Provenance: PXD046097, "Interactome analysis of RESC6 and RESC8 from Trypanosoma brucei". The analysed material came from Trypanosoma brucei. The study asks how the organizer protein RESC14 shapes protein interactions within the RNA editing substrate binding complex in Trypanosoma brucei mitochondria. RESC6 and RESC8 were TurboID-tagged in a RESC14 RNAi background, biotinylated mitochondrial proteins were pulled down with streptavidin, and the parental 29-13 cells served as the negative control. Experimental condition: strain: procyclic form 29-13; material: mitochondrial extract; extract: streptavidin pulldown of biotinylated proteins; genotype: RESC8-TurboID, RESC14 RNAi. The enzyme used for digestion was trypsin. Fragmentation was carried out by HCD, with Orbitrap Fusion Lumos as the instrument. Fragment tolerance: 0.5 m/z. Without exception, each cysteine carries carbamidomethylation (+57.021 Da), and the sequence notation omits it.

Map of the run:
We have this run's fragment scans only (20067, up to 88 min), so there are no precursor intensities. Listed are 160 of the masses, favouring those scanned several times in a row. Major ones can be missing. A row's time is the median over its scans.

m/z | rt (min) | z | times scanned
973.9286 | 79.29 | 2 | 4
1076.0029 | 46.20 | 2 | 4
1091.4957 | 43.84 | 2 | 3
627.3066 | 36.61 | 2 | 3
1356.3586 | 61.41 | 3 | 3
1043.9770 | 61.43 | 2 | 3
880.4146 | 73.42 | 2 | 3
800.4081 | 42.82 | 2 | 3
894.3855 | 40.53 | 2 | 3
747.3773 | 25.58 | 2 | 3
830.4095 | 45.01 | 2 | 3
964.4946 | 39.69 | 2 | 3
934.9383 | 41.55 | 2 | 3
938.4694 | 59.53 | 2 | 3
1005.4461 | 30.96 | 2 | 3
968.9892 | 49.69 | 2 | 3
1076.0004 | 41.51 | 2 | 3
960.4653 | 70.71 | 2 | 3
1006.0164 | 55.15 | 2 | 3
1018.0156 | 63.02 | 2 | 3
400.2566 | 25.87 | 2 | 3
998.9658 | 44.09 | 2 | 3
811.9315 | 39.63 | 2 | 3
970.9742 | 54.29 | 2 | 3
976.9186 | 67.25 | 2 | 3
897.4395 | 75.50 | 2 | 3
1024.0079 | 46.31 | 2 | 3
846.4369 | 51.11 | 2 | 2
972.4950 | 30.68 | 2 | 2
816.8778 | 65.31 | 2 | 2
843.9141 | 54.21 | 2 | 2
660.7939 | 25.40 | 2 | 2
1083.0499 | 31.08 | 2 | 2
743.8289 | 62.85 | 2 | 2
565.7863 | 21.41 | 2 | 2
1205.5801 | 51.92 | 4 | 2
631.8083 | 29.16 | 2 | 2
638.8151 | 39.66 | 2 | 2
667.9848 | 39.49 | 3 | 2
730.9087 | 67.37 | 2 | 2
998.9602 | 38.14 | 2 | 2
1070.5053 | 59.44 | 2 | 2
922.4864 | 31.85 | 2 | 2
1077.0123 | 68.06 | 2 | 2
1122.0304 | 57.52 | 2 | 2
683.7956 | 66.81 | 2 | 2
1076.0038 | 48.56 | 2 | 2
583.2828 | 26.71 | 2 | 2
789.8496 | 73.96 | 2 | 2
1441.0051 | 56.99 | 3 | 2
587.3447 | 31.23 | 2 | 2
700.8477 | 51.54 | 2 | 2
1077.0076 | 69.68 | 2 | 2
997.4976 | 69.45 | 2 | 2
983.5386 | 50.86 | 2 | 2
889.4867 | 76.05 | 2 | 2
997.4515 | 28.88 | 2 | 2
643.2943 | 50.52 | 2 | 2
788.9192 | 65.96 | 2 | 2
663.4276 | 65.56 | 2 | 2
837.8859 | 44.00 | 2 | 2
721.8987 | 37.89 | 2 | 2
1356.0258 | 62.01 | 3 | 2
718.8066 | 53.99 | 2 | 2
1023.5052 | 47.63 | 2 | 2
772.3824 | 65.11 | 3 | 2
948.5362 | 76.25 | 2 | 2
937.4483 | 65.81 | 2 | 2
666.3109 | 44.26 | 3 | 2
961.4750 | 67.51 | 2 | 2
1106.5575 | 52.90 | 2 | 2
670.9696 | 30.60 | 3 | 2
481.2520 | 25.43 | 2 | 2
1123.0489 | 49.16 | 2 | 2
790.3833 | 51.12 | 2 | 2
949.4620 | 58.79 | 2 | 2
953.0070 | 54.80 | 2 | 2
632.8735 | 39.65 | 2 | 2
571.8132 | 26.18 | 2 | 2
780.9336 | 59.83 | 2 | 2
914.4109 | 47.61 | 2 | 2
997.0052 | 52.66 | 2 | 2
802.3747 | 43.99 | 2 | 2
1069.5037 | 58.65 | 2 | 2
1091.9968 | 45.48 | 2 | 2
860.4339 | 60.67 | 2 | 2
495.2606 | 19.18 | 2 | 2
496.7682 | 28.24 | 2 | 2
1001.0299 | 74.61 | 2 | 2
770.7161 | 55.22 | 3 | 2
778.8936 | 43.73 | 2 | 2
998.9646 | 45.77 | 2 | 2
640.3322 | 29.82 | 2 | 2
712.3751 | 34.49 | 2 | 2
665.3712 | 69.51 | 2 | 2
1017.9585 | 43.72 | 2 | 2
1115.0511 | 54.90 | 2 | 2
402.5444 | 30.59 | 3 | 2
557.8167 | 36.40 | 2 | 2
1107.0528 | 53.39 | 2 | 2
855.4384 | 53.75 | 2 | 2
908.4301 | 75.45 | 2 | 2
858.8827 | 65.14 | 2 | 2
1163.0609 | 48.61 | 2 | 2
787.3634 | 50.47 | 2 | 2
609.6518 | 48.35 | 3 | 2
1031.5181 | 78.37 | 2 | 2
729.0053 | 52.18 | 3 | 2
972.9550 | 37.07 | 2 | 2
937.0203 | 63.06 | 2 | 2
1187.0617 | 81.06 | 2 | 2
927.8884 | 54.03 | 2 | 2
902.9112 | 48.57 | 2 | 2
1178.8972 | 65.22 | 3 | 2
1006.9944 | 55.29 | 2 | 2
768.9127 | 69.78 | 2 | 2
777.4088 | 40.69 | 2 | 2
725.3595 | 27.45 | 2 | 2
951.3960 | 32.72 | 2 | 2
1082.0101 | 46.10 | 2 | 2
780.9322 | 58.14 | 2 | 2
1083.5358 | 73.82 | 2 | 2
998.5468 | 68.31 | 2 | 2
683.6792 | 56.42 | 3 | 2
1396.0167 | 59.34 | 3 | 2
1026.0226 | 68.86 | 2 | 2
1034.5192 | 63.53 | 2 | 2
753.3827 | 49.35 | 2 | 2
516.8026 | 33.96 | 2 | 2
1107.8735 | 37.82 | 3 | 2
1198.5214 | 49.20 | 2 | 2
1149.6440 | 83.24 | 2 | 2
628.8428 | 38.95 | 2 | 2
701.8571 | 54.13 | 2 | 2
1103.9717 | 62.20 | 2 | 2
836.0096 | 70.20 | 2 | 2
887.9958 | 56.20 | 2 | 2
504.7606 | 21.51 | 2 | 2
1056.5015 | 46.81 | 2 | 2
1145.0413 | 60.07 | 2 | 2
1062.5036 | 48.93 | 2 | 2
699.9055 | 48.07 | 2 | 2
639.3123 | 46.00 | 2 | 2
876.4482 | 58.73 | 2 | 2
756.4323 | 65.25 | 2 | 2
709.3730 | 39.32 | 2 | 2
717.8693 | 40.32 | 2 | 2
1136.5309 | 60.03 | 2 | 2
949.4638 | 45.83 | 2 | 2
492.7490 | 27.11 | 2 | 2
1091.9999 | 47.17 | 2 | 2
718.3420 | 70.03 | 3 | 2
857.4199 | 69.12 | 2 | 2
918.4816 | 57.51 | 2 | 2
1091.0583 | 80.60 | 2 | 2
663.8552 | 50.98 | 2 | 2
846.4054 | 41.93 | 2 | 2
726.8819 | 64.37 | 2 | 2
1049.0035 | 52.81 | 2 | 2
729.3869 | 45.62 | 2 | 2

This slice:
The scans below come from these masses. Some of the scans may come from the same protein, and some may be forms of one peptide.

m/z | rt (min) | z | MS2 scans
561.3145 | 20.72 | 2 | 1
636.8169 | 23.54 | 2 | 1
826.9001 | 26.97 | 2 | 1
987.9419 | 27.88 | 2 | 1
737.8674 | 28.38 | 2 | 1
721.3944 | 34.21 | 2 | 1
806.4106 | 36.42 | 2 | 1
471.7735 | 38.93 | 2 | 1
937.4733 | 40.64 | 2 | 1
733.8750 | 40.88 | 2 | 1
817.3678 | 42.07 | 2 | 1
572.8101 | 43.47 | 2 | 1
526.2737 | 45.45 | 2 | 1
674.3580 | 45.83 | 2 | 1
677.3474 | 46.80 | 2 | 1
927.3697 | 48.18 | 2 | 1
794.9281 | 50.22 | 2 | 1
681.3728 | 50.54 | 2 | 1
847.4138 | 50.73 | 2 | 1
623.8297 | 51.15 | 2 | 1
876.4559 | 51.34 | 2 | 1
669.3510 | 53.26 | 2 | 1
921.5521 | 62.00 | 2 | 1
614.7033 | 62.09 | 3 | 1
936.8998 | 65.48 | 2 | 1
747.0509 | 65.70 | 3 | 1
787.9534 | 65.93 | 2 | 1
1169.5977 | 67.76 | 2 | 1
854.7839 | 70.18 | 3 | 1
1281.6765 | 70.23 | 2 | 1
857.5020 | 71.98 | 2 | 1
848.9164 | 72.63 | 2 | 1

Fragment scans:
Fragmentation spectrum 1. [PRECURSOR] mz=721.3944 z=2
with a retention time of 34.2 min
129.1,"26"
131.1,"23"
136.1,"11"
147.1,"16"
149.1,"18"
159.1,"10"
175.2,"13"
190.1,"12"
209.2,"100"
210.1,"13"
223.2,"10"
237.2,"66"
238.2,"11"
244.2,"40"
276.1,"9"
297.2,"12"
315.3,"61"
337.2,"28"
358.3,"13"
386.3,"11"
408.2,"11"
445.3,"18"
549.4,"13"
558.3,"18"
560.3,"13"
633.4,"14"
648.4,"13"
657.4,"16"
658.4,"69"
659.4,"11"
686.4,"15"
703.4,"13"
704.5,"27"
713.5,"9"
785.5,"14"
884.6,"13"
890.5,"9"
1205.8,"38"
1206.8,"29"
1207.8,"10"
Possible identities:
  HVSQAYVVLSNPK | 0.99
Source protein: Chaperone protein DNAJ, putative (Tb11.01.6780, Q381S2)
Fragment annotation:
- 147.1: y1
- 244.2: y2
- 358.3: y3
- 445.3: y4
- 558.3: y5
- 657.4: y6
- 1205.8: y11
- 237.2: b2
- 686.4: b6
- 785.5: b7
- 884.6: b8
- 648.4: b12^2
- 129.1: y1-H2O
- 209.2: a2
- 136.1: imm Y
- 1206.8: y11 isotope

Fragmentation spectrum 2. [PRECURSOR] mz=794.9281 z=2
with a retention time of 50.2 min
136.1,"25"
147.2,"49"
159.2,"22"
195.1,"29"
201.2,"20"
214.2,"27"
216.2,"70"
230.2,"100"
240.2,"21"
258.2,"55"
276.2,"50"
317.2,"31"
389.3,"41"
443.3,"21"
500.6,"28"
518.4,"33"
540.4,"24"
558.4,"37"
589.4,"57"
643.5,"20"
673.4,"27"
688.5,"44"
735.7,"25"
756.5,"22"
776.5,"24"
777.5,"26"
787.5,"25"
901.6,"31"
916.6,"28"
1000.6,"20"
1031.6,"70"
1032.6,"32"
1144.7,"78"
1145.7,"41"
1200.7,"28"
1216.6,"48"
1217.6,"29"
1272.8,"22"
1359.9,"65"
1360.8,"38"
Possible identities:
  TQSKLDEVVAEIEK | 0.99
Source protein: Short-chain dehydrogenase, putative (Tb05.30H13.140, Q57VE2)
Fragment annotation:
- 147.2: y1
- 276.2: y2
- 389.3: y3
- 518.4: y4
- 589.4: y5
- 688.5: y6
- 787.5: y7
- 916.6: y8
- 1031.6: y9
- 1144.7: y10
- 1272.8: y11
- 1359.9: y12
- 230.2: b2
- 317.2: b3
- 558.4: b5
- 673.4: b6
- 901.6: b8
- 1000.6: b9
- 1200.7: b11
- 258.2: y2-H2O
- 735.7: y13-H2O^2
- 540.4: b5-H2O
- 1032.6: y9 isotope
- 1145.7: y10 isotope
- 1360.8: y12 isotope

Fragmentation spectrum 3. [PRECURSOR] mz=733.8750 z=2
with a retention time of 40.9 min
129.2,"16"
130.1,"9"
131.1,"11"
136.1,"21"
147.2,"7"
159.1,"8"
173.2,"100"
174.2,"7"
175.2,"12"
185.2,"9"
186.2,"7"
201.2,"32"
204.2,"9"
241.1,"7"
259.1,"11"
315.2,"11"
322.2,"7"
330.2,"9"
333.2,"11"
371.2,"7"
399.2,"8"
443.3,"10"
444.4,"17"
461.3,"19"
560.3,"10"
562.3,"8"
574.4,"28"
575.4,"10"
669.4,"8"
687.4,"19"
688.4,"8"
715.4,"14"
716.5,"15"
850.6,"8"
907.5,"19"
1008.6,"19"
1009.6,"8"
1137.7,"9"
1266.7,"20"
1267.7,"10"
Possible identities:
  TVEETGYILQEGK | 0.99
Source protein: ODAD1 central coiled coil region domain-containing protein (Tb05.1P6.560, Q57ZQ9)
Fragment annotation:
- 147.2: y1
- 204.2: y2
- 333.2: y3
- 461.3: y4
- 574.4: y5
- 687.4: y6
- 850.6: y7
- 907.5: y8
- 1008.6: y9
- 1137.7: y10
- 1266.7: y11
- 201.2: b2
- 330.2: b3
- 560.3: b5
- 129.2: y1-H2O
- 315.2: y3-H2O
- 443.3: y4-H2O
- 444.4: y4-NH3
- 669.4: y6-H2O
- 173.2: a2
- 136.1: imm Y
- 575.4: y5 isotope
- 688.4: y6 isotope
- 1009.6: y9 isotope
- 1267.7: y11 isotope

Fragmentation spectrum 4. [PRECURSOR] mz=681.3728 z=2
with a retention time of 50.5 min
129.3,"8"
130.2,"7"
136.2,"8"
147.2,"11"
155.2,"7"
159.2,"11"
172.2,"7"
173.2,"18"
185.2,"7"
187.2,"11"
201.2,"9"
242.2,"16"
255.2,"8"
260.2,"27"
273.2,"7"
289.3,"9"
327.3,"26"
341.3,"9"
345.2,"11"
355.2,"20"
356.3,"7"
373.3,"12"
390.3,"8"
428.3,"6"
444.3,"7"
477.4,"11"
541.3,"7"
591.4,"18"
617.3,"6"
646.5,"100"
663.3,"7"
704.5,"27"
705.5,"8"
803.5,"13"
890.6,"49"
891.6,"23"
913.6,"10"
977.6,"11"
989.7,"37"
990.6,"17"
Possible identities:
  GDSIVSVLNSTAAK | 0.99
Source protein: ODAD1 central coiled coil region domain-containing protein (Tb05.1P6.560, Q57ZQ9)
Fragment annotation:
- 147.2: y1
- 289.3: y3
- 390.3: y4
- 477.4: y5
- 591.4: y6
- 704.5: y7
- 803.5: y8
- 890.6: y9
- 989.7: y10
- 173.2: b2
- 260.2: b3
- 373.3: b4
- 129.3: y1-H2O
- 201.2: y2-NH3
- 155.2: b2-H2O
- 242.2: b3-H2O
- 355.2: b4-H2O
- 541.3: b6-H2O
- 345.2: a4
- 444.3: a5
- 705.5: y7 isotope
- 891.6: y9 isotope
- 990.6: y10 isotope

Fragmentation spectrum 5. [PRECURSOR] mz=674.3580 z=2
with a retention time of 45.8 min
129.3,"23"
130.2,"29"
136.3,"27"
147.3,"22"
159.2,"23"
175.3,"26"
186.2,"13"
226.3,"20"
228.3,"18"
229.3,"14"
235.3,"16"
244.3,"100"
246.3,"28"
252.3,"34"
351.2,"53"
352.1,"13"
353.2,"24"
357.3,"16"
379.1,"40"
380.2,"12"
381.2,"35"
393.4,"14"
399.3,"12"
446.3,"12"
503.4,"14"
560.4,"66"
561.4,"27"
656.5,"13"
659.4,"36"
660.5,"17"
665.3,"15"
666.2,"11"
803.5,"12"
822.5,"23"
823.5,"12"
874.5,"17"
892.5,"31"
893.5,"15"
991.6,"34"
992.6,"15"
Possible identities:
  HNFFSSTAVIPK | 0.99
Source protein: Chaperone protein DNAJ, putative (Tb11.01.6780, Q381S2)
Fragment annotation:
- 147.3: y1
- 244.3: y2
- 357.3: y3
- 252.3: b2
- 399.3: b3
- 892.5: b8
- 991.6: b9
- 129.3: y1-H2O
- 130.2: y1-NH3
- 226.3: y2-H2O
- 235.3: b2-NH3
- 803.5: b7-H2O
- 874.5: b8-H2O
- 893.5: b8 isotope
- 992.6: b9 isotope

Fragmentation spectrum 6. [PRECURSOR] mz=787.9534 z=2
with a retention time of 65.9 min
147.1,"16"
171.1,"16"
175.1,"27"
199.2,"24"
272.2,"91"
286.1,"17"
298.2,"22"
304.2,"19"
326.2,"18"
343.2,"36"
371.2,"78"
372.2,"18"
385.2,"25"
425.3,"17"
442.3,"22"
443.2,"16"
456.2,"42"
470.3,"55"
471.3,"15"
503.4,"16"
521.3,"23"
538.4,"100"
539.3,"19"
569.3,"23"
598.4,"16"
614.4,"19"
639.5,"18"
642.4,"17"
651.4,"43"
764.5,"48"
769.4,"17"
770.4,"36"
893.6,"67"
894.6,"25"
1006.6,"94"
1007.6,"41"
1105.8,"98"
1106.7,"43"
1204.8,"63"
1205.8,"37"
Possible identities:
  GDVVVVLELLPHER | 0.99
Source protein: Chaperone protein DNAJ, putative (Tb11.01.6780, Q381S2)
Fragment annotation:
- 175.1: y1
- 304.2: y2
- 538.4: y4
- 651.4: y5
- 764.5: y6
- 893.6: y7
- 1006.6: y8
- 1105.8: y9
- 1204.8: y10
- 272.2: b3
- 371.2: b4
- 470.3: b5
- 569.3: b6
- 286.1: y2-H2O
- 521.3: y4-NH3
- 343.2: a4
- 442.3: a5
- 372.2: b4 isotope
- 471.3: b5 isotope
- 539.3: y4 isotope
- 894.6: y7 isotope
- 1007.6: y8 isotope
- 1106.7: y9 isotope
- 1205.8: y10 isotope

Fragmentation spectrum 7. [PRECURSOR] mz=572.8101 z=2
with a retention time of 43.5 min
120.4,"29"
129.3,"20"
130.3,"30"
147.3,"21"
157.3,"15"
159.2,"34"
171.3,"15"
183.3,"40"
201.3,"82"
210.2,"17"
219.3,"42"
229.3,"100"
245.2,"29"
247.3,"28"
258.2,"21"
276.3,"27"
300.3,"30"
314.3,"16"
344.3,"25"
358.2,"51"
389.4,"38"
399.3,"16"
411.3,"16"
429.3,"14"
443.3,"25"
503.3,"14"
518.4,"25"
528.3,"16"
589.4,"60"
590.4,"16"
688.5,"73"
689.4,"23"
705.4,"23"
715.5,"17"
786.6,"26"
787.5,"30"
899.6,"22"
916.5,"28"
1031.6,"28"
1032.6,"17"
Against scan 2, this peptide measures about 444.24 Da lighter. Recurring here: that scan's y2, y3, y4, y5, y6, y7, y8 and y9. Shifted by that mass: scan 2's b6 to 229.3 (b2 here).
Possible identities:
  LDEVVAEIEK | 0.99
Source protein: Short-chain dehydrogenase, putative (Tb05.30H13.140, Q57VE2)
Fragment annotation:
- 147.3: y1
- 276.3: y2
- 389.4: y3
- 518.4: y4
- 589.4: y5
- 688.5: y6
- 787.5: y7
- 916.5: y8
- 1031.6: y9
- 229.3: b2
- 358.2: b3
- 258.2: y2-H2O
- 899.6: y8-NH3
- 201.3: a2
- 429.3: a4
- 528.3: a5
- 590.4: y5 isotope
- 689.4: y6 isotope
- 1032.6: y9 isotope

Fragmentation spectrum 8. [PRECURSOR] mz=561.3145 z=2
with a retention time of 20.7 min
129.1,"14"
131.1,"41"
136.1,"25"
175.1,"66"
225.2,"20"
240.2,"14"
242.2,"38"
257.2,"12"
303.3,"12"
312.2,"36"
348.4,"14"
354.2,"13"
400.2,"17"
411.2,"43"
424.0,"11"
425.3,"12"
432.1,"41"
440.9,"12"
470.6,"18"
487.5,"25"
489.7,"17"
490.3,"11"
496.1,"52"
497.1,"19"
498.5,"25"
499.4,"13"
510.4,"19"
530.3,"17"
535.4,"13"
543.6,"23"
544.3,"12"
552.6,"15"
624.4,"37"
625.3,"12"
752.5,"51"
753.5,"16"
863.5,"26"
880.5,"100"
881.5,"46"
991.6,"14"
Possible identities:
  LQQQNVVHR | 0.99
Source protein: ODAD1 central coiled coil region domain-containing protein (Tb05.1P6.560, Q57ZQ9)
Fragment annotation:
- 175.1: y1
- 312.2: y2
- 411.2: y3
- 510.4: y4
- 624.4: y5
- 752.5: y6
- 880.5: y7
- 440.9: y7^2
- 242.2: b2
- 863.5: y7-NH3
- 991.6: y8-NH3
- 225.2: b2-NH3
- 552.6: precursor-H2O^2
- 625.3: y5 isotope
- 753.5: y6 isotope
- 881.5: y7 isotope

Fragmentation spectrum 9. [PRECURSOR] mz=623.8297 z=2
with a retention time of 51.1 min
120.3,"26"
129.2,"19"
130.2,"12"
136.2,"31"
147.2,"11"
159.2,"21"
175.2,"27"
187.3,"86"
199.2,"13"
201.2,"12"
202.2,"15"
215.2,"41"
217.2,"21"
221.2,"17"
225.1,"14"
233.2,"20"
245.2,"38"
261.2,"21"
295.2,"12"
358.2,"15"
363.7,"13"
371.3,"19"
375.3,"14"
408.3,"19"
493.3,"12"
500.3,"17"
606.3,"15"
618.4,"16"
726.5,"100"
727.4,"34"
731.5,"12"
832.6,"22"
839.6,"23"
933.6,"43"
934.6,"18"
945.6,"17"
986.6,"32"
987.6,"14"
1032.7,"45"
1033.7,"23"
Possible identities:
  YPFLPEEPVR | 0.99
Source protein: Clu domain-containing protein (Tb08.4A8.470, Q57UX4)
Fragment annotation:
- 175.2: y1
- 371.3: y3
- 500.3: y4
- 726.5: y6
- 839.6: y7
- 986.6: y8
- 261.2: b2
- 408.3: b3
- 618.4: b5
- 233.2: a2
- 493.3: a4
- 120.3: imm F
- 727.4: y6 isotope
- 987.6: y8 isotope

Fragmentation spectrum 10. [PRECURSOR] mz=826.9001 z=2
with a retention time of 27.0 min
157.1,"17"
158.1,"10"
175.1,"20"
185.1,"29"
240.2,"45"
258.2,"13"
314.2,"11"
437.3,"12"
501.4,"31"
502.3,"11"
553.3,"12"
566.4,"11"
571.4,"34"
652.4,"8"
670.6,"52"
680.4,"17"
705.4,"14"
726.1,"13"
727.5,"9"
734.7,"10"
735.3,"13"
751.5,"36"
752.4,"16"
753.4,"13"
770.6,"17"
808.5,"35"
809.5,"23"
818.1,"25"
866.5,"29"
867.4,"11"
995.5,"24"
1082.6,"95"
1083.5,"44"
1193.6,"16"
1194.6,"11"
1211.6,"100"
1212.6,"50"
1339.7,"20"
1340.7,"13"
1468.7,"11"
Possible identities:
  LAEKESEDANEYVR | 0.99
Source protein: Clu domain-containing protein (Tb08.4A8.470, Q57UX4)
Fragment annotation:
- 175.1: y1
- 437.3: y3
- 566.4: y4
- 680.4: y5
- 751.5: y6
- 866.5: y7
- 995.5: y8
- 1082.6: y9
- 1211.6: y10
- 1339.7: y11
- 670.6: y11^2
- 1468.7: y12
- 770.6: y13^2
- 185.1: b2
- 314.2: b3
- 571.4: b5
- 1193.6: y10-H2O
- 726.1: y12-H2O^2
- 553.3: b5-H2O
- 157.1: y1-H2O or a2
- 818.1: precursor-H2O^2
- 752.4: y6 isotope
- 867.4: y7 isotope
- 1083.5: y9 isotope
- 1212.6: y10 isotope
- 1340.7: y11 isotope

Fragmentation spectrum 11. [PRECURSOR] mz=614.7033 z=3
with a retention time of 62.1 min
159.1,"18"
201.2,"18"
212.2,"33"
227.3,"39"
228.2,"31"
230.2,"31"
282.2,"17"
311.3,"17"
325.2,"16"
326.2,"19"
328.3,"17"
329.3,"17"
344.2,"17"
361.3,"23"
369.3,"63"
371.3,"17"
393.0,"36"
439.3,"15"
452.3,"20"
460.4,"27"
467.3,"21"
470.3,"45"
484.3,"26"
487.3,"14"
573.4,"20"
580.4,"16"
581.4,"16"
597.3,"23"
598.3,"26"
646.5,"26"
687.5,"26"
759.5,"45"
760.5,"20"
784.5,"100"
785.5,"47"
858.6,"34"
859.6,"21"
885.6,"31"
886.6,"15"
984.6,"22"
Possible identities:
  KFGVDVLVVTPNLVVSR | 0.99
Source protein: Short-chain dehydrogenase, putative (Tb05.30H13.140, Q57VE2)
Fragment annotation:
- 361.3: y3
- 460.4: y4
- 573.4: y5
- 687.5: y6
- 784.5: y7
- 393.0: y7^2
- 885.6: y8
- 984.6: y9
- 646.5: b6
- 759.5: b7
- 858.6: b8
- 344.2: y3-NH3 or y6^2
- 760.5: b7 isotope
- 785.5: y7 isotope
- 859.6: b8 isotope
- 886.6: y8 isotope

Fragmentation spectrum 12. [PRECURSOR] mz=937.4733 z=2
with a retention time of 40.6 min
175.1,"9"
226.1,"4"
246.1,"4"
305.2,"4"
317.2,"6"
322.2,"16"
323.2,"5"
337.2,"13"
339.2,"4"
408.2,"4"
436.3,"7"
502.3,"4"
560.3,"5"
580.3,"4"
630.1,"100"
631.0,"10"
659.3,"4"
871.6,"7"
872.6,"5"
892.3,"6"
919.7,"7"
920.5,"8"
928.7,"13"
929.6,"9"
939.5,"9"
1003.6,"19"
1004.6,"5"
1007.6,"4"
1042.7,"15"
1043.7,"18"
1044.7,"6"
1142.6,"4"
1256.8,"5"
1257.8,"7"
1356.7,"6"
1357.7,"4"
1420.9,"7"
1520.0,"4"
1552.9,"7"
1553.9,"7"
Possible identities:
  GVCLADVRPAQQQEFR | 0.90
Source protein: Clu domain-containing protein (Tb08.4A8.470, Q57UX4)
Fragment annotation:
- 175.1: y1
- 322.2: y2
- 1003.6: y8
- 502.3: y8^2
- 580.3: y9^2
- 630.1: y10^2
- 317.2: b3
- 871.6: b8
- 436.3: b8^2
- 1552.9: b14
- 305.2: y2-NH3
- 1142.6: y9-NH3
- 1356.7: y11-NH3
- 928.7: precursor-H2O^2
- 872.6: b8 isotope
- 1004.6: y8 isotope
- 1357.7: y11-NH3 isotope
- 1553.9: b14 isotope

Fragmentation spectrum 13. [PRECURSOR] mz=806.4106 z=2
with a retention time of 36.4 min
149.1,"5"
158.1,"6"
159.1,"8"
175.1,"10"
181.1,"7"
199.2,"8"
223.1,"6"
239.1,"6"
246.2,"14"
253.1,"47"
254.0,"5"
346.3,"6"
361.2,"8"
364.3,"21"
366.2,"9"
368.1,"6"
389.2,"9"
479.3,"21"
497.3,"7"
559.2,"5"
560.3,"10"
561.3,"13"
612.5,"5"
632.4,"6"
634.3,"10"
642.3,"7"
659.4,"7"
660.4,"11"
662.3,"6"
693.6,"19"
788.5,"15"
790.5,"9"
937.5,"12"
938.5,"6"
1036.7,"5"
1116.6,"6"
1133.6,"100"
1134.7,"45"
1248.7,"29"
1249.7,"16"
Possible identities:
  LLHDPVFQQQCAR | 0.99
Source protein: Clu domain-containing protein (Tb08.4A8.470, Q57UX4)
Fragment annotation:
- 175.1: y1
- 246.2: y2
- 662.3: y5
- 790.5: y6
- 937.5: y7
- 1036.7: y8
- 1133.6: y9
- 1248.7: y10
- 693.6: y11^2
- 364.3: b3
- 479.3: b4
- 158.1: y1-NH3
- 389.2: y3-NH3
- 1116.6: y9-NH3
- 346.3: b3-H2O
- 199.2: a2
- 938.5: y7 isotope
- 1134.7: y9 isotope
- 1249.7: y10 isotope

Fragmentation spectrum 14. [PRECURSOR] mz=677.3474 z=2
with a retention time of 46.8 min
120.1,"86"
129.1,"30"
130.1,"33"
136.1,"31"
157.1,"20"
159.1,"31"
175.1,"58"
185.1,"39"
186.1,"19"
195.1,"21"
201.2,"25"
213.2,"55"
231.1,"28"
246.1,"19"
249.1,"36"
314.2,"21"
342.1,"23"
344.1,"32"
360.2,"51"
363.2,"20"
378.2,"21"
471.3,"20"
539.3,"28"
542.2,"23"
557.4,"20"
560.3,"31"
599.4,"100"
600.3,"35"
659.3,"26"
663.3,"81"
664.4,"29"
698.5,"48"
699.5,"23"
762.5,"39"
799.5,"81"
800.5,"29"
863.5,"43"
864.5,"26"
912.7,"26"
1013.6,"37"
Possible identities:
  ETFLTVGAAAM(ox)AR | 0.99
Source protein: Short-chain dehydrogenase, putative (Tb05.30H13.140, Q57VE2)
Fragment annotation:
- 175.1: y1
- 246.1: y2
- 663.3: y7
- 762.5: y8
- 863.5: y9
- 231.1: b2
- 378.2: b3
- 157.1: y1-H2O
- 213.2: b2-H2O
- 360.2: b3-H2O
- 120.1: imm F
- 664.4: y7 isotope
- 864.5: y9 isotope

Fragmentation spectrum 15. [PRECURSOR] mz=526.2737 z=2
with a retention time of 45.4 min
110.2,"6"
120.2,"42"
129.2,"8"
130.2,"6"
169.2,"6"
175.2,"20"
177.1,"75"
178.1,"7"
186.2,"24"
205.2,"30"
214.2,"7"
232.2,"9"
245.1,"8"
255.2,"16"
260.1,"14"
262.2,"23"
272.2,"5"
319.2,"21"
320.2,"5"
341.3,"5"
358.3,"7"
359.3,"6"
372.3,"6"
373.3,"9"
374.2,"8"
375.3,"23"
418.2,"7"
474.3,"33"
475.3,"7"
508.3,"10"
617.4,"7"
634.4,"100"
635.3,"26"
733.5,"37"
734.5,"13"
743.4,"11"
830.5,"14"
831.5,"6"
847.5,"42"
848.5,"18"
Possible identities:
  GFNVCVISR | 0.99
Source protein: Short-chain dehydrogenase, putative (Tb05.30H13.140, Q57VE2)
Fragment annotation:
- 175.2: y1
- 262.2: y2
- 375.3: y3
- 474.3: y4
- 634.4: y5
- 733.5: y6
- 847.5: y7
- 205.2: b2
- 319.2: b3
- 418.2: b4
- 245.1: y2-NH3
- 617.4: y5-NH3
- 830.5: y7-NH3
- 177.1: a2
- 120.2: imm F
- 475.3: y4 isotope
- 635.3: y5 isotope
- 734.5: y6 isotope
- 831.5: y7-NH3 isotope
- 848.5: y7 isotope

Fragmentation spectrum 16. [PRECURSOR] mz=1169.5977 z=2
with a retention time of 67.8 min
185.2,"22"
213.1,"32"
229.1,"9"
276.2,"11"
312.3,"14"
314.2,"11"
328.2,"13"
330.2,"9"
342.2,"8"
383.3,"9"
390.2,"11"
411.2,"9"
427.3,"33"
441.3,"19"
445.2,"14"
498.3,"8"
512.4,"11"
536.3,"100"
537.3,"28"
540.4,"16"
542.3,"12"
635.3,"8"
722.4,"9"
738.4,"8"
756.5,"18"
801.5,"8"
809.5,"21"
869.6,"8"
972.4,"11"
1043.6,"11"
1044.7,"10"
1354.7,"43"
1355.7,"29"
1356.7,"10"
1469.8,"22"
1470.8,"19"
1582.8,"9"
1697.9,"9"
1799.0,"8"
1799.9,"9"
Possible identities: unassigned

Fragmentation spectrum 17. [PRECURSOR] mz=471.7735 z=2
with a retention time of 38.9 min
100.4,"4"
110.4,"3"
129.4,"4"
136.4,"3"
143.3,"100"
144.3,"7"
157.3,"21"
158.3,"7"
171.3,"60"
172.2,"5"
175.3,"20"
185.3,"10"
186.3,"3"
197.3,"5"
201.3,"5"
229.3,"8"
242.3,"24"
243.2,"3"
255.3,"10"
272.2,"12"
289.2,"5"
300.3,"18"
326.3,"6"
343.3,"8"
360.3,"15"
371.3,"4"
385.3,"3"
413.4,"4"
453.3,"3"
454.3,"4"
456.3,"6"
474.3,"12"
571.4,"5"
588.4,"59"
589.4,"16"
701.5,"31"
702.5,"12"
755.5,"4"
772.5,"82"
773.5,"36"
Possible identities:
  AVALDLANR | 0.99
Source protein: Short-chain dehydrogenase, putative (Tb05.30H13.140, Q57VE2)
Fragment annotation:
- 175.3: y1
- 289.2: y2
- 360.3: y3
- 588.4: y5
- 701.5: y6
- 772.5: y7
- 171.3: b2
- 242.3: b3
- 157.3: y1-H2O
- 272.2: y2-NH3
- 343.3: y3-NH3
- 456.3: y4-NH3
- 571.4: y5-NH3
- 755.5: y7-NH3
- 453.3: b5-NH3
- 143.3: a2
- 589.4: y5 isotope
- 702.5: y6 isotope
- 773.5: y7 isotope

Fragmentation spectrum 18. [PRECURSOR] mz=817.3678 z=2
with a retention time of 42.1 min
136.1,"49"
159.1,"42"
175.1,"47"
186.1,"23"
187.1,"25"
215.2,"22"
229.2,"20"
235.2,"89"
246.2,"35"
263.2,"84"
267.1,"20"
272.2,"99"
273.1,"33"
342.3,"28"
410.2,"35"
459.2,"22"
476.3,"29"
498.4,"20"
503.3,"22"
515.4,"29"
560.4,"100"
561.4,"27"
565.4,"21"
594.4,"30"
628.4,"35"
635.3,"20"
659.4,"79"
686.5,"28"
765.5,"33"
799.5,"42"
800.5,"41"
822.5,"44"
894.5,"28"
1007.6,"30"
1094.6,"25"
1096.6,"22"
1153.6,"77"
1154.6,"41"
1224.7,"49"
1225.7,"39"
Possible identities:
  DFFAGSDEHLNEPR | 0.99
Source protein: Small ribosomal subunit protein uS5 C-terminal domain-containing protein (Tb10.70.0530, Q38AX6)
Fragment annotation:
- 175.1: y1
- 272.2: y2
- 515.4: y4
- 628.4: y5
- 765.5: y6
- 894.5: y7
- 1096.6: y9
- 1153.6: y10
- 1224.7: y11
- 686.5: y12^2
- 263.2: b2
- 410.2: b3
- 560.4: b10^2
- 498.4: y4-NH3
- 235.2: a2
- 1154.6: y10 isotope
- 1225.7: y11 isotope

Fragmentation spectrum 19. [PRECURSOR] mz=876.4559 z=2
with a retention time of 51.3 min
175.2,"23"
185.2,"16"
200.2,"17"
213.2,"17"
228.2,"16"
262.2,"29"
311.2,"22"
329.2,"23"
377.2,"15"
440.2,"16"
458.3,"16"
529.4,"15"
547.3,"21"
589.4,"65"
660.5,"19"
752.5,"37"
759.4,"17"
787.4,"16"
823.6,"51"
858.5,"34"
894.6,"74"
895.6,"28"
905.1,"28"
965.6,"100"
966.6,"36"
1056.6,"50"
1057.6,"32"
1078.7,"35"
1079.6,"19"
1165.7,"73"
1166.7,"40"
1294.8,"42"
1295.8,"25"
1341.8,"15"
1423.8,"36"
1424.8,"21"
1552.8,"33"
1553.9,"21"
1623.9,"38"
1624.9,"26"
Possible identities:
  KAEEESLAAAYPFLGR | 0.99
Source protein: Clu domain-containing protein (Tb08.4A8.470, Q57UX4)
Fragment annotation:
- 175.2: y1
- 589.4: y5
- 752.5: y6
- 823.6: y7
- 894.6: y8
- 965.6: y9
- 1078.7: y10
- 1165.7: y11
- 1294.8: y12
- 1423.8: y13
- 1552.8: y14
- 1623.9: y15
- 200.2: b2
- 329.2: b3
- 458.3: b4
- 787.4: b7
- 858.5: b8
- 311.2: b3-H2O
- 440.2: b4-H2O
- 759.4: a7
- 895.6: y8 isotope
- 966.6: y9 isotope
- 1079.6: y10 isotope
- 1166.7: y11 isotope
- 1295.8: y12 isotope
- 1424.8: y13 isotope
- 1553.9: y14 isotope
- 1624.9: y15 isotope

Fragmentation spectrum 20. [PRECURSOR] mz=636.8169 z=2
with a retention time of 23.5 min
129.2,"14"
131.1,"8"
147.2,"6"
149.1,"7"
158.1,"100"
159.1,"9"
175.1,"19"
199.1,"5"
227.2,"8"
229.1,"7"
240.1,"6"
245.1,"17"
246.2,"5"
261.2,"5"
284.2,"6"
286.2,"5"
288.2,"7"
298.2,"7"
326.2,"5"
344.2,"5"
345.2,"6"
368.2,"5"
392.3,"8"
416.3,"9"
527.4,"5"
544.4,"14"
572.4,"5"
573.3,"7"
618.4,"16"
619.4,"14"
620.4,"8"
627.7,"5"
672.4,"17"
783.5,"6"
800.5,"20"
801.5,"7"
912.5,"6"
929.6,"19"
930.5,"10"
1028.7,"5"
Possible identities:
  EDVEQQQQLR | 0.99
Source protein: ODAD1 central coiled coil region domain-containing protein (Tb05.1P6.560, Q57ZQ9)
Fragment annotation:
- 175.1: y1
- 288.2: y2
- 416.3: y3
- 544.4: y4
- 672.4: y5
- 800.5: y6
- 929.6: y7
- 1028.7: y8
- 572.4: y9^2
- 245.1: b2
- 344.2: b3
- 158.1: y1-NH3
- 527.4: y4-NH3
- 783.5: y6-NH3
- 912.5: y7-NH3
- 227.2: b2-H2O
- 326.2: b3-H2O
- 573.3: a5
- 801.5: y6 isotope
- 930.5: y7 isotope

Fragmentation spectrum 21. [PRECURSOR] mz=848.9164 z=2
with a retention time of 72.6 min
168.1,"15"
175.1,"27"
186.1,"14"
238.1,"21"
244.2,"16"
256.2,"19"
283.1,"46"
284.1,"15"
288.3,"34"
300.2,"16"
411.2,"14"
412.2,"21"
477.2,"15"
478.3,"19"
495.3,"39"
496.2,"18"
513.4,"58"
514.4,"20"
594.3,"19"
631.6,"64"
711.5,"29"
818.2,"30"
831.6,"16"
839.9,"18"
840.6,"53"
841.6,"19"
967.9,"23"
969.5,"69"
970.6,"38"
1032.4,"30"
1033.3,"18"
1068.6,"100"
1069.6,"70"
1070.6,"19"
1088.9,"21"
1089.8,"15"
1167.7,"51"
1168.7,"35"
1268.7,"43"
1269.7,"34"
Possible identities:
  QGNETVVEEFFELR | 0.99
Source protein: Chaperone protein DNAJ, putative (Tb11.01.6780, Q381S2)
Fragment annotation:
- 175.1: y1
- 288.3: y2
- 711.5: y5
- 969.5: y7
- 1068.6: y8
- 1167.7: y9
- 1268.7: y10
- 186.1: b2
- 300.2: b3
- 168.1: b2-H2O
- 283.1: b3-NH3
- 411.2: b4-H2O
- 412.2: b4-NH3
- 513.4: b5-NH3
- 839.9: precursor-H2O^2
- 514.4: b5-NH3 isotope
- 970.6: y7 isotope
- 1069.6: y8 isotope
- 1168.7: y9 isotope
- 1269.7: y10 isotope

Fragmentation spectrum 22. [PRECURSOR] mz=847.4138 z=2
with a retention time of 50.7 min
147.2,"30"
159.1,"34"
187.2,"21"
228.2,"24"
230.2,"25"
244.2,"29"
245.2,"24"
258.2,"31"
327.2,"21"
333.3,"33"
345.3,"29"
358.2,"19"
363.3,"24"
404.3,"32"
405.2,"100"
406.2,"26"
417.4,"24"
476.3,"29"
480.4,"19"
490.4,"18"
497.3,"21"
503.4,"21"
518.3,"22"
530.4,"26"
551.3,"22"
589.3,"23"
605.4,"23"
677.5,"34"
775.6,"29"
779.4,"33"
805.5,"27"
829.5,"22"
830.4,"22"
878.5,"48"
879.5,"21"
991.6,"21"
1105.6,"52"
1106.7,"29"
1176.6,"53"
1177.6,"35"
Possible identities:
  CPFLASQDGLELSEK | 0.99
Source protein: Clu domain-containing protein (Tb08.4A8.470, Q57UX4)
Fragment annotation:
- 147.2: y1
- 363.3: y3
- 476.3: y4
- 605.4: y5
- 775.6: y7
- 1105.6: y10
- 1176.6: y11
- 258.2: b2
- 405.2: b3
- 518.3: b4
- 589.3: b5
- 345.3: y3-H2O
- 230.2: a2
- 490.4: a4
- 406.2: b3 isotope
- 1106.7: y10 isotope
- 1177.6: y11 isotope

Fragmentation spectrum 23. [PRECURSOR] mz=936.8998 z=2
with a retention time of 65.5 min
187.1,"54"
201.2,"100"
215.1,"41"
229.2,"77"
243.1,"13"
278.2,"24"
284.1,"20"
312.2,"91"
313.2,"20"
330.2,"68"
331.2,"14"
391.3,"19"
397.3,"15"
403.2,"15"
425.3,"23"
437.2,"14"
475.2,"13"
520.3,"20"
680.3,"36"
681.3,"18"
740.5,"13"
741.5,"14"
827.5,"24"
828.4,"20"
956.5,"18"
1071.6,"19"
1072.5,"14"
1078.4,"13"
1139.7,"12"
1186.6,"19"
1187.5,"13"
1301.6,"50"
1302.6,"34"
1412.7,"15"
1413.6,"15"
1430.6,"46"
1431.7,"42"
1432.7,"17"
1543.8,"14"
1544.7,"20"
Possible identities:
  DLTLEDDDEFCELMK | 0.99
Source protein: Clu domain-containing protein (Tb08.4A8.470, Q57UX4)
Fragment annotation:
- 278.2: y2
- 391.3: y3
- 520.3: y4
- 680.3: y5
- 827.5: y6
- 956.5: y7
- 1071.6: y8
- 1186.6: y9
- 1301.6: y10
- 1430.6: y11
- 1543.8: y12
- 229.2: b2
- 330.2: b3
- 1412.7: y11-H2O
- 312.2: b3-H2O
- 425.3: b4-H2O
- 201.2: a2
- 681.3: y5 isotope
- 1072.5: y8 isotope
- 1187.5: y9 isotope
- 1302.6: y10 isotope
- 1431.7: y11 isotope

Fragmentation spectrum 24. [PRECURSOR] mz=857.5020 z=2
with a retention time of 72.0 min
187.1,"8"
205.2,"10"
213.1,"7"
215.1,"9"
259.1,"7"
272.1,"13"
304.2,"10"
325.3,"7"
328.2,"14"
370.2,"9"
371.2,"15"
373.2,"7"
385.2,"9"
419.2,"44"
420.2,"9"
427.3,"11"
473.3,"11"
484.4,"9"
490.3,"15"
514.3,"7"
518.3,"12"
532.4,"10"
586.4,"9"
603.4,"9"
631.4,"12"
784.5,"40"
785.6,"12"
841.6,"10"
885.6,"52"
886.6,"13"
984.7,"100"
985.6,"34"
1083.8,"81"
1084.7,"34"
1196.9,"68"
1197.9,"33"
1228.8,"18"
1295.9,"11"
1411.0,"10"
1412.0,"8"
Compared with scan 11, the neutral mass is about 128.10 Da lighter. The peaks in common include scan 11's y7, y8 and y9. Moved by the same mass: that scan's b6 to 518.3 (b5 here), b7 to 631.4 (b6 here).
Possible identities:
  FGVDVLVVTPNLVVSR | 0.99
Source protein: Short-chain dehydrogenase, putative (Tb05.30H13.140, Q57VE2)
Fragment annotation:
- 784.5: y7
- 885.6: y8
- 984.7: y9
- 1083.8: y10
- 1196.9: y11
- 1295.9: y12
- 1411.0: y13
- 205.2: b2
- 304.2: b3
- 419.2: b4
- 518.3: b5
- 631.4: b6
- 187.1: b2-H2O
- 490.3: a5
- 603.4: a6
- 420.2: b4 isotope
- 785.6: y7 isotope
- 886.6: y8 isotope
- 985.6: y9 isotope
- 1084.7: y10 isotope
- 1197.9: y11 isotope
- 1412.0: y13 isotope

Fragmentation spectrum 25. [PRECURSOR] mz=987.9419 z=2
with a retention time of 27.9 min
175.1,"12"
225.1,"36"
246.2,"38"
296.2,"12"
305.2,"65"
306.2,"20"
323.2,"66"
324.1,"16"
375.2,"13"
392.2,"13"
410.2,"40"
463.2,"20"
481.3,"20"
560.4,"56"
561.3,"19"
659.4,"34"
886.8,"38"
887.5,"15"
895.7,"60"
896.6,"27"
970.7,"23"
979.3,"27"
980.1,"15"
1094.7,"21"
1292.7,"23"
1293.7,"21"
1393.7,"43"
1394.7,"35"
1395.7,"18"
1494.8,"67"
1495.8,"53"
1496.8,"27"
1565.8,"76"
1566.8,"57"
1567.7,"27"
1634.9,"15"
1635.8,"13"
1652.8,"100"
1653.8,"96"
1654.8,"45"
Possible identities: unknown

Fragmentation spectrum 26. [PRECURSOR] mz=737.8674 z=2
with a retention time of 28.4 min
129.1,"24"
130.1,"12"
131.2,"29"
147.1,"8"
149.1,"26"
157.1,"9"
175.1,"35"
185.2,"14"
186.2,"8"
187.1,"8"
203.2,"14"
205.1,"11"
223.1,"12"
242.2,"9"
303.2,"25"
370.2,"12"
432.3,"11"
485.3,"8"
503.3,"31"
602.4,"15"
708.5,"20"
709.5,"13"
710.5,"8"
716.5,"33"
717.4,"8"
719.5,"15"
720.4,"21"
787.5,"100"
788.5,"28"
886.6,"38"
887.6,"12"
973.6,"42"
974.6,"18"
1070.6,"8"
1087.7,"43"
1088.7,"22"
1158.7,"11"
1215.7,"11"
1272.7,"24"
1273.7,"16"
Possible identities:
  TTGGANSVANVAEQR | 0.99
Source protein: ODAD1 central coiled coil region domain-containing protein (Tb05.1P6.560, Q57ZQ9)
Fragment annotation:
- 303.2: y2
- 432.3: y3
- 503.3: y4
- 602.4: y5
- 716.5: y6
- 787.5: y7
- 886.6: y8
- 973.6: y9
- 1087.7: y10
- 1158.7: y11
- 1215.7: y12
- 1272.7: y13
- 203.2: b2
- 157.1: y1-H2O
- 1070.6: y10-NH3
- 185.2: b2-H2O
- 242.2: b3-H2O
- 370.2: b5-H2O
- 175.1: y1 or a2
- 485.3: b6-NH3 or y4-H2O
- 717.4: y6 isotope
- 788.5: y7 isotope
- 887.6: y8 isotope
- 974.6: y9 isotope
- 1088.7: y10 isotope
- 1273.7: y13 isotope

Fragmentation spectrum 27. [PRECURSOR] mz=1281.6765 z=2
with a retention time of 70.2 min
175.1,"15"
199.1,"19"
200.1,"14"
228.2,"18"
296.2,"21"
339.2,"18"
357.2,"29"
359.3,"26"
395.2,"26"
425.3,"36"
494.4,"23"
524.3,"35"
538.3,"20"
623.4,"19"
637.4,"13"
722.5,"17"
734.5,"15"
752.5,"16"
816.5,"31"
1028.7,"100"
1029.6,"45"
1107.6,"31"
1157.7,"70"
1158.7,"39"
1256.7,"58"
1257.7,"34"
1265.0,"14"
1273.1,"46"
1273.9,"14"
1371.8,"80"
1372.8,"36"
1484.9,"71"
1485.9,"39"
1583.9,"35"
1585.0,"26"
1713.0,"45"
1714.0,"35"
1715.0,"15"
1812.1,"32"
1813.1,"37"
Possible identities:
  QVEPTPVVEVIDVEPDTLQDAIR | 0.99
Source protein: 40S ribosomal protein S12 (Tb10.6k15.2050, Q38AC1)
Fragment annotation:
- 175.1: y1
- 359.3: y3
- 816.5: y7
- 1028.7: y9
- 1157.7: y10
- 1256.7: y11
- 1371.8: y12
- 1484.9: y13
- 1583.9: y14
- 1713.0: y15
- 1812.1: y16
- 228.2: b2
- 357.2: b3
- 339.2: b3-H2O
- 538.3: b5-NH3
- 734.5: b7-NH3
- 1273.1: precursor-H2O^2
- 1029.6: y9 isotope
- 1158.7: y10 isotope
- 1257.7: y11 isotope
- 1372.8: y12 isotope
- 1485.9: y13 isotope
- 1585.0: y14 isotope
- 1714.0: y15 isotope
- 1813.1: y16 isotope

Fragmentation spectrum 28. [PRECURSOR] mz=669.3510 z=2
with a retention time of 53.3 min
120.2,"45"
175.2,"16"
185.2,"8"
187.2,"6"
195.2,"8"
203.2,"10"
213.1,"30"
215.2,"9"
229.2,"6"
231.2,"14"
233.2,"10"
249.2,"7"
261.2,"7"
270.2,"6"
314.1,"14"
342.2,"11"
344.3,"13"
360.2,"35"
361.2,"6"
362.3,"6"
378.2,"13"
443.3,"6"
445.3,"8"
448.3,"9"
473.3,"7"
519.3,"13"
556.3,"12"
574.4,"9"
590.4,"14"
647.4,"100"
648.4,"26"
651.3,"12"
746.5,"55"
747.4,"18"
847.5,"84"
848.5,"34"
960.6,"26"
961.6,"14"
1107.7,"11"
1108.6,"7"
Compared with scan 14, the neutral mass is about 15.99 Da lighter. Shared peaks include scan 14's b2, b3 and y1. Shifted by that mass: scan 14's y7 to 647.4, y8 to 746.5, y9 to 847.5.
Possible identities:
  ETFLTVGAAAMAR | 0.99
Source protein: Short-chain dehydrogenase, putative (Tb05.30H13.140, Q57VE2)
Fragment annotation:
- 175.2: y1
- 448.3: y4
- 519.3: y5
- 590.4: y6
- 647.4: y7
- 746.5: y8
- 847.5: y9
- 960.6: y10
- 1107.7: y11
- 231.2: b2
- 378.2: b3
- 229.2: y2-NH3
- 213.1: b2-H2O
- 360.2: b3-H2O
- 473.3: b4-H2O
- 574.4: b5-H2O
- 203.2: a2
- 120.2: imm F
- 648.4: y7 isotope
- 747.4: y8 isotope
- 848.5: y9 isotope
- 1108.6: y11 isotope

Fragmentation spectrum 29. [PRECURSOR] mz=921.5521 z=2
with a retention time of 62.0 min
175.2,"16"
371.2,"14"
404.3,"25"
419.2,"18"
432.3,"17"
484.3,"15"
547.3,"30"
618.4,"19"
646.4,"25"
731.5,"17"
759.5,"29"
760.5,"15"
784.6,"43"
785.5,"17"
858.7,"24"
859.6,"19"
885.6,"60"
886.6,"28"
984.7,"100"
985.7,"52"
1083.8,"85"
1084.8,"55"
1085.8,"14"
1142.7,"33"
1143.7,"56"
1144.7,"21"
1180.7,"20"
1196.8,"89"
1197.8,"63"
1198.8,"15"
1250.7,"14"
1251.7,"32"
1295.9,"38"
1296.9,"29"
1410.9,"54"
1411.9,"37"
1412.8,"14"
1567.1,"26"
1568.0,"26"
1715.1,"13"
The same neutral mass as scan 11, at another charge and at about the same time. Recurring here: scan 11's b6, b7, b8, y7, y8 and y9.
Possible identities:
  KFGVDVLVVTPNLVVSR | 0.99
Source protein: Short-chain dehydrogenase, putative (Tb05.30H13.140, Q57VE2)
Fragment annotation:
- 175.2: y1
- 784.6: y7
- 885.6: y8
- 984.7: y9
- 1083.8: y10
- 1196.8: y11
- 1295.9: y12
- 1410.9: y13
- 1567.1: y15
- 432.3: b4
- 547.3: b5
- 646.4: b6
- 759.5: b7
- 858.7: b8
- 1251.7: b12-H2O
- 404.3: a4
- 618.4: a6
- 731.5: a7
- 760.5: b7 isotope
- 785.5: y7 isotope
- 886.6: y8 isotope
- 985.7: y9 isotope
- 1084.8: y10 isotope
- 1197.8: y11 isotope
- 1296.9: y12 isotope
- 1411.9: y13 isotope
- 1568.0: y15 isotope

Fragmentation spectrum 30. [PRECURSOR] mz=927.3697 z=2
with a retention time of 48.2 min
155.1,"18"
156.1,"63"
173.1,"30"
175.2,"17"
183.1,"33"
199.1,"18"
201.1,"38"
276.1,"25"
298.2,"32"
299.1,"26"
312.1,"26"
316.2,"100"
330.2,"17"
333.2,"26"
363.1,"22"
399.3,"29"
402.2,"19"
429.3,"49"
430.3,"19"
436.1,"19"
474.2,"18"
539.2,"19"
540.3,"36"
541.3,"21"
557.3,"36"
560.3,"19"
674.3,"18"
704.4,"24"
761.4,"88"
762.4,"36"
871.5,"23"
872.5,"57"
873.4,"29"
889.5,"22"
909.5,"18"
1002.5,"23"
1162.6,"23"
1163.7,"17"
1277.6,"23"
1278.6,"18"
Possible identities: unassigned

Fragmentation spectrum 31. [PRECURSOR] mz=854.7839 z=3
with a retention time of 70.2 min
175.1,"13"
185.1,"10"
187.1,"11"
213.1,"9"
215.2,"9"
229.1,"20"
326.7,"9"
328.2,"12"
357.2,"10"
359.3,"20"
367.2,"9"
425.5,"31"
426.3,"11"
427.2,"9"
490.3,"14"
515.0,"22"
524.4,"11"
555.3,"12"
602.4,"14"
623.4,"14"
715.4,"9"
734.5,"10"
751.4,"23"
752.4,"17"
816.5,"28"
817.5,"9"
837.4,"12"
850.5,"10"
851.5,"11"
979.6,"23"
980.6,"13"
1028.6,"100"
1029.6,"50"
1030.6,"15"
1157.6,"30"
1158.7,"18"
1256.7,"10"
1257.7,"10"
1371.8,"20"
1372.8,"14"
Same neutral mass as scan 27, in a different charge state and at about the same time. The peaks in common include that scan's b3, y1, y3, y7, y9, y10, y11 and y12.
Possible identities:
  QVEPTPVVEVIDVEPDTLQDAIR | 0.99
Source protein: 40S ribosomal protein S12 (Tb10.6k15.2050, Q38AC1)
Fragment annotation:
- 175.1: y1
- 359.3: y3
- 602.4: y5
- 715.4: y6
- 816.5: y7
- 1028.6: y9
- 515.0: y9^2
- 1157.6: y10
- 1256.7: y11
- 1371.8: y12
- 357.2: b3
- 555.3: b5
- 326.7: b6^2
- 751.4: b7
- 850.5: b8
- 979.6: b9
- 817.5: y7 isotope
- 980.6: b9 isotope
- 1029.6: y9 isotope
- 1158.7: y10 isotope
- 1257.7: y11 isotope
- 1372.8: y12 isotope

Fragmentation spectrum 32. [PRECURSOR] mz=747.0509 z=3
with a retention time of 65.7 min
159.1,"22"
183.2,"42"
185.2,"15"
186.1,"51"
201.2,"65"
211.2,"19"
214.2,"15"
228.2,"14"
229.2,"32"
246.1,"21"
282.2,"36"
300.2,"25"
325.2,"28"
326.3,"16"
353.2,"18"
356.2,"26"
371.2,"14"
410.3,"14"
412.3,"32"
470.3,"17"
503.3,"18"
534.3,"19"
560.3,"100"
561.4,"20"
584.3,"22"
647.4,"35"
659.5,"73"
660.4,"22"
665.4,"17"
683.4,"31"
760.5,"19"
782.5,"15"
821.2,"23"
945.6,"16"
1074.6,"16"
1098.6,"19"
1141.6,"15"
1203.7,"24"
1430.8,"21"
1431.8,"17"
Possible identities:
  EVAALDPINLEEYVVNHEGK | 0.99
Source protein: Ubiquitin-like domain-containing protein (Tb06.5F5.920, Q583M0)
Fragment annotation:
- 470.3: y4
- 584.3: y5
- 683.4: y6
- 782.5: y7
- 945.6: y8
- 1074.6: y9
- 1203.7: y10
- 1430.8: y12
- 821.2: y14^2
- 229.2: b2
- 300.2: b3
- 371.2: b4
- 186.1: y2-H2O
- 665.4: y6-H2O
- 211.2: b2-H2O
- 282.2: b3-H2O
- 353.2: b4-H2O
- 201.2: a2
- 647.4: y17^3 or b12^2
- 1431.8: y12 isotope

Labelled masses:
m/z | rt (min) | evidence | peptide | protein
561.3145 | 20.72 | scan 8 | LQQQNVVHR | Tb05.1P6.560
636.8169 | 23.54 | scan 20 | EDVEQQQQLR | Tb05.1P6.560
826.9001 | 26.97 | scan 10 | LAEKESEDANEYVR | Tb08.4A8.470
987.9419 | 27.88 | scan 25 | unlabelled | -
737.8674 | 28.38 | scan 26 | TTGGANSVANVAEQR | Tb05.1P6.560
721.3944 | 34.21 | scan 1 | HVSQAYVVLSNPK | Chaperone protein DNAJ, putative (Q381S2)
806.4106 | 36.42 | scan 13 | LLHDPVFQQQCAR | Tb08.4A8.470
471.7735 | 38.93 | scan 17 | AVALDLANR | Tb05.30H13.140
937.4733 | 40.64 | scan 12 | GVCLADVRPAQQQEFR | Tb08.4A8.470
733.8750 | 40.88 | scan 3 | TVEETGYILQEGK | Tb05.1P6.560
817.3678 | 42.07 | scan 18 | DFFAGSDEHLNEPR | Small ribosomal subunit protein uS5 C-terminal domain-containing protein (Q38AX6)
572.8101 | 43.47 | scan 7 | LDEVVAEIEK | Tb05.30H13.140
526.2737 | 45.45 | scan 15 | GFNVCVISR | Tb05.30H13.140
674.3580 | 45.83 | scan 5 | HNFFSSTAVIPK | Chaperone protein DNAJ, putative (Q381S2)
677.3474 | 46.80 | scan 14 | ETFLTVGAAAM(ox)AR | Tb05.30H13.140
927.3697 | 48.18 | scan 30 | unlabelled | -
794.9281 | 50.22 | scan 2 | TQSKLDEVVAEIEK | Tb05.30H13.140
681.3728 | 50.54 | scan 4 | GDSIVSVLNSTAAK | Tb05.1P6.560
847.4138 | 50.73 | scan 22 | CPFLASQDGLELSEK | Tb08.4A8.470
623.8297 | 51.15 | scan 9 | YPFLPEEPVR | Tb08.4A8.470
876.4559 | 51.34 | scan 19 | KAEEESLAAAYPFLGR | Tb08.4A8.470
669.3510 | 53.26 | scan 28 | ETFLTVGAAAMAR | Tb05.30H13.140
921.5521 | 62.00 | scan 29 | KFGVDVLVVTPNLVVSR | Tb05.30H13.140
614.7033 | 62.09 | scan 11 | KFGVDVLVVTPNLVVSR | Tb05.30H13.140
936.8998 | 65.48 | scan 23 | DLTLEDDDEFCELMK | Tb08.4A8.470
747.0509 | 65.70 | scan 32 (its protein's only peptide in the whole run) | EVAALDPINLEEYVVNHEGK | Tb06.5F5.920 (rests on one peptide)
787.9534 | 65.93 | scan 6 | GDVVVVLELLPHER | Chaperone protein DNAJ, putative (Q381S2)
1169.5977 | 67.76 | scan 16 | unlabelled | -
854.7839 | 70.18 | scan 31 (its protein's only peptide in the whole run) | QVEPTPVVEVIDVEPDTLQDAIR | 40S ribosomal protein S12 (Q38AC1) (rests on one peptide)
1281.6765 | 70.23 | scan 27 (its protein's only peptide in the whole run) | QVEPTPVVEVIDVEPDTLQDAIR | 40S ribosomal protein S12 (Q38AC1) (rests on one peptide)
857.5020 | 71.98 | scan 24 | FGVDVLVVTPNLVVSR | Tb05.30H13.140
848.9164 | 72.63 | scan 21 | QGNETVVEEFFELR | Chaperone protein DNAJ, putative (Q381S2)

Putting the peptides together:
- Scans 1, 5, 6 and 21: 4 peptides of Chaperone protein DNAJ, putative (Tb11.01.6780, Q381S2). These scans cover residues 50-62, 124-135, 171-184 and 210-223 of its 319 residues.
- Scans 2, 7, 11, 14, 15, 17, 24, 28 and 29: 7 peptides of Short-chain dehydrogenase, putative (Tb05.30H13.140, Q57VE2). These scans cover residues 61-92, 217-233 and 245-257 of its 311 residues.
- Scans 3, 4, 8, 20 and 26: 5 peptides of ODAD1 central coiled coil region domain-containing protein (Tb05.1P6.560, Q57ZQ9). These scans cover residues 103-115, 280-289, 349-357, 374-388 and 470-483 of its 610 residues.
- Scans 9, 10, 12, 13, 19, 22 and 23: 7 peptides of Clu domain-containing protein (Tb08.4A8.470, Q57UX4). These scans cover residues 1446-1471, 1934-1949, 2159-2172, 2248-2275 and 2450-2464 of its 4151 residues.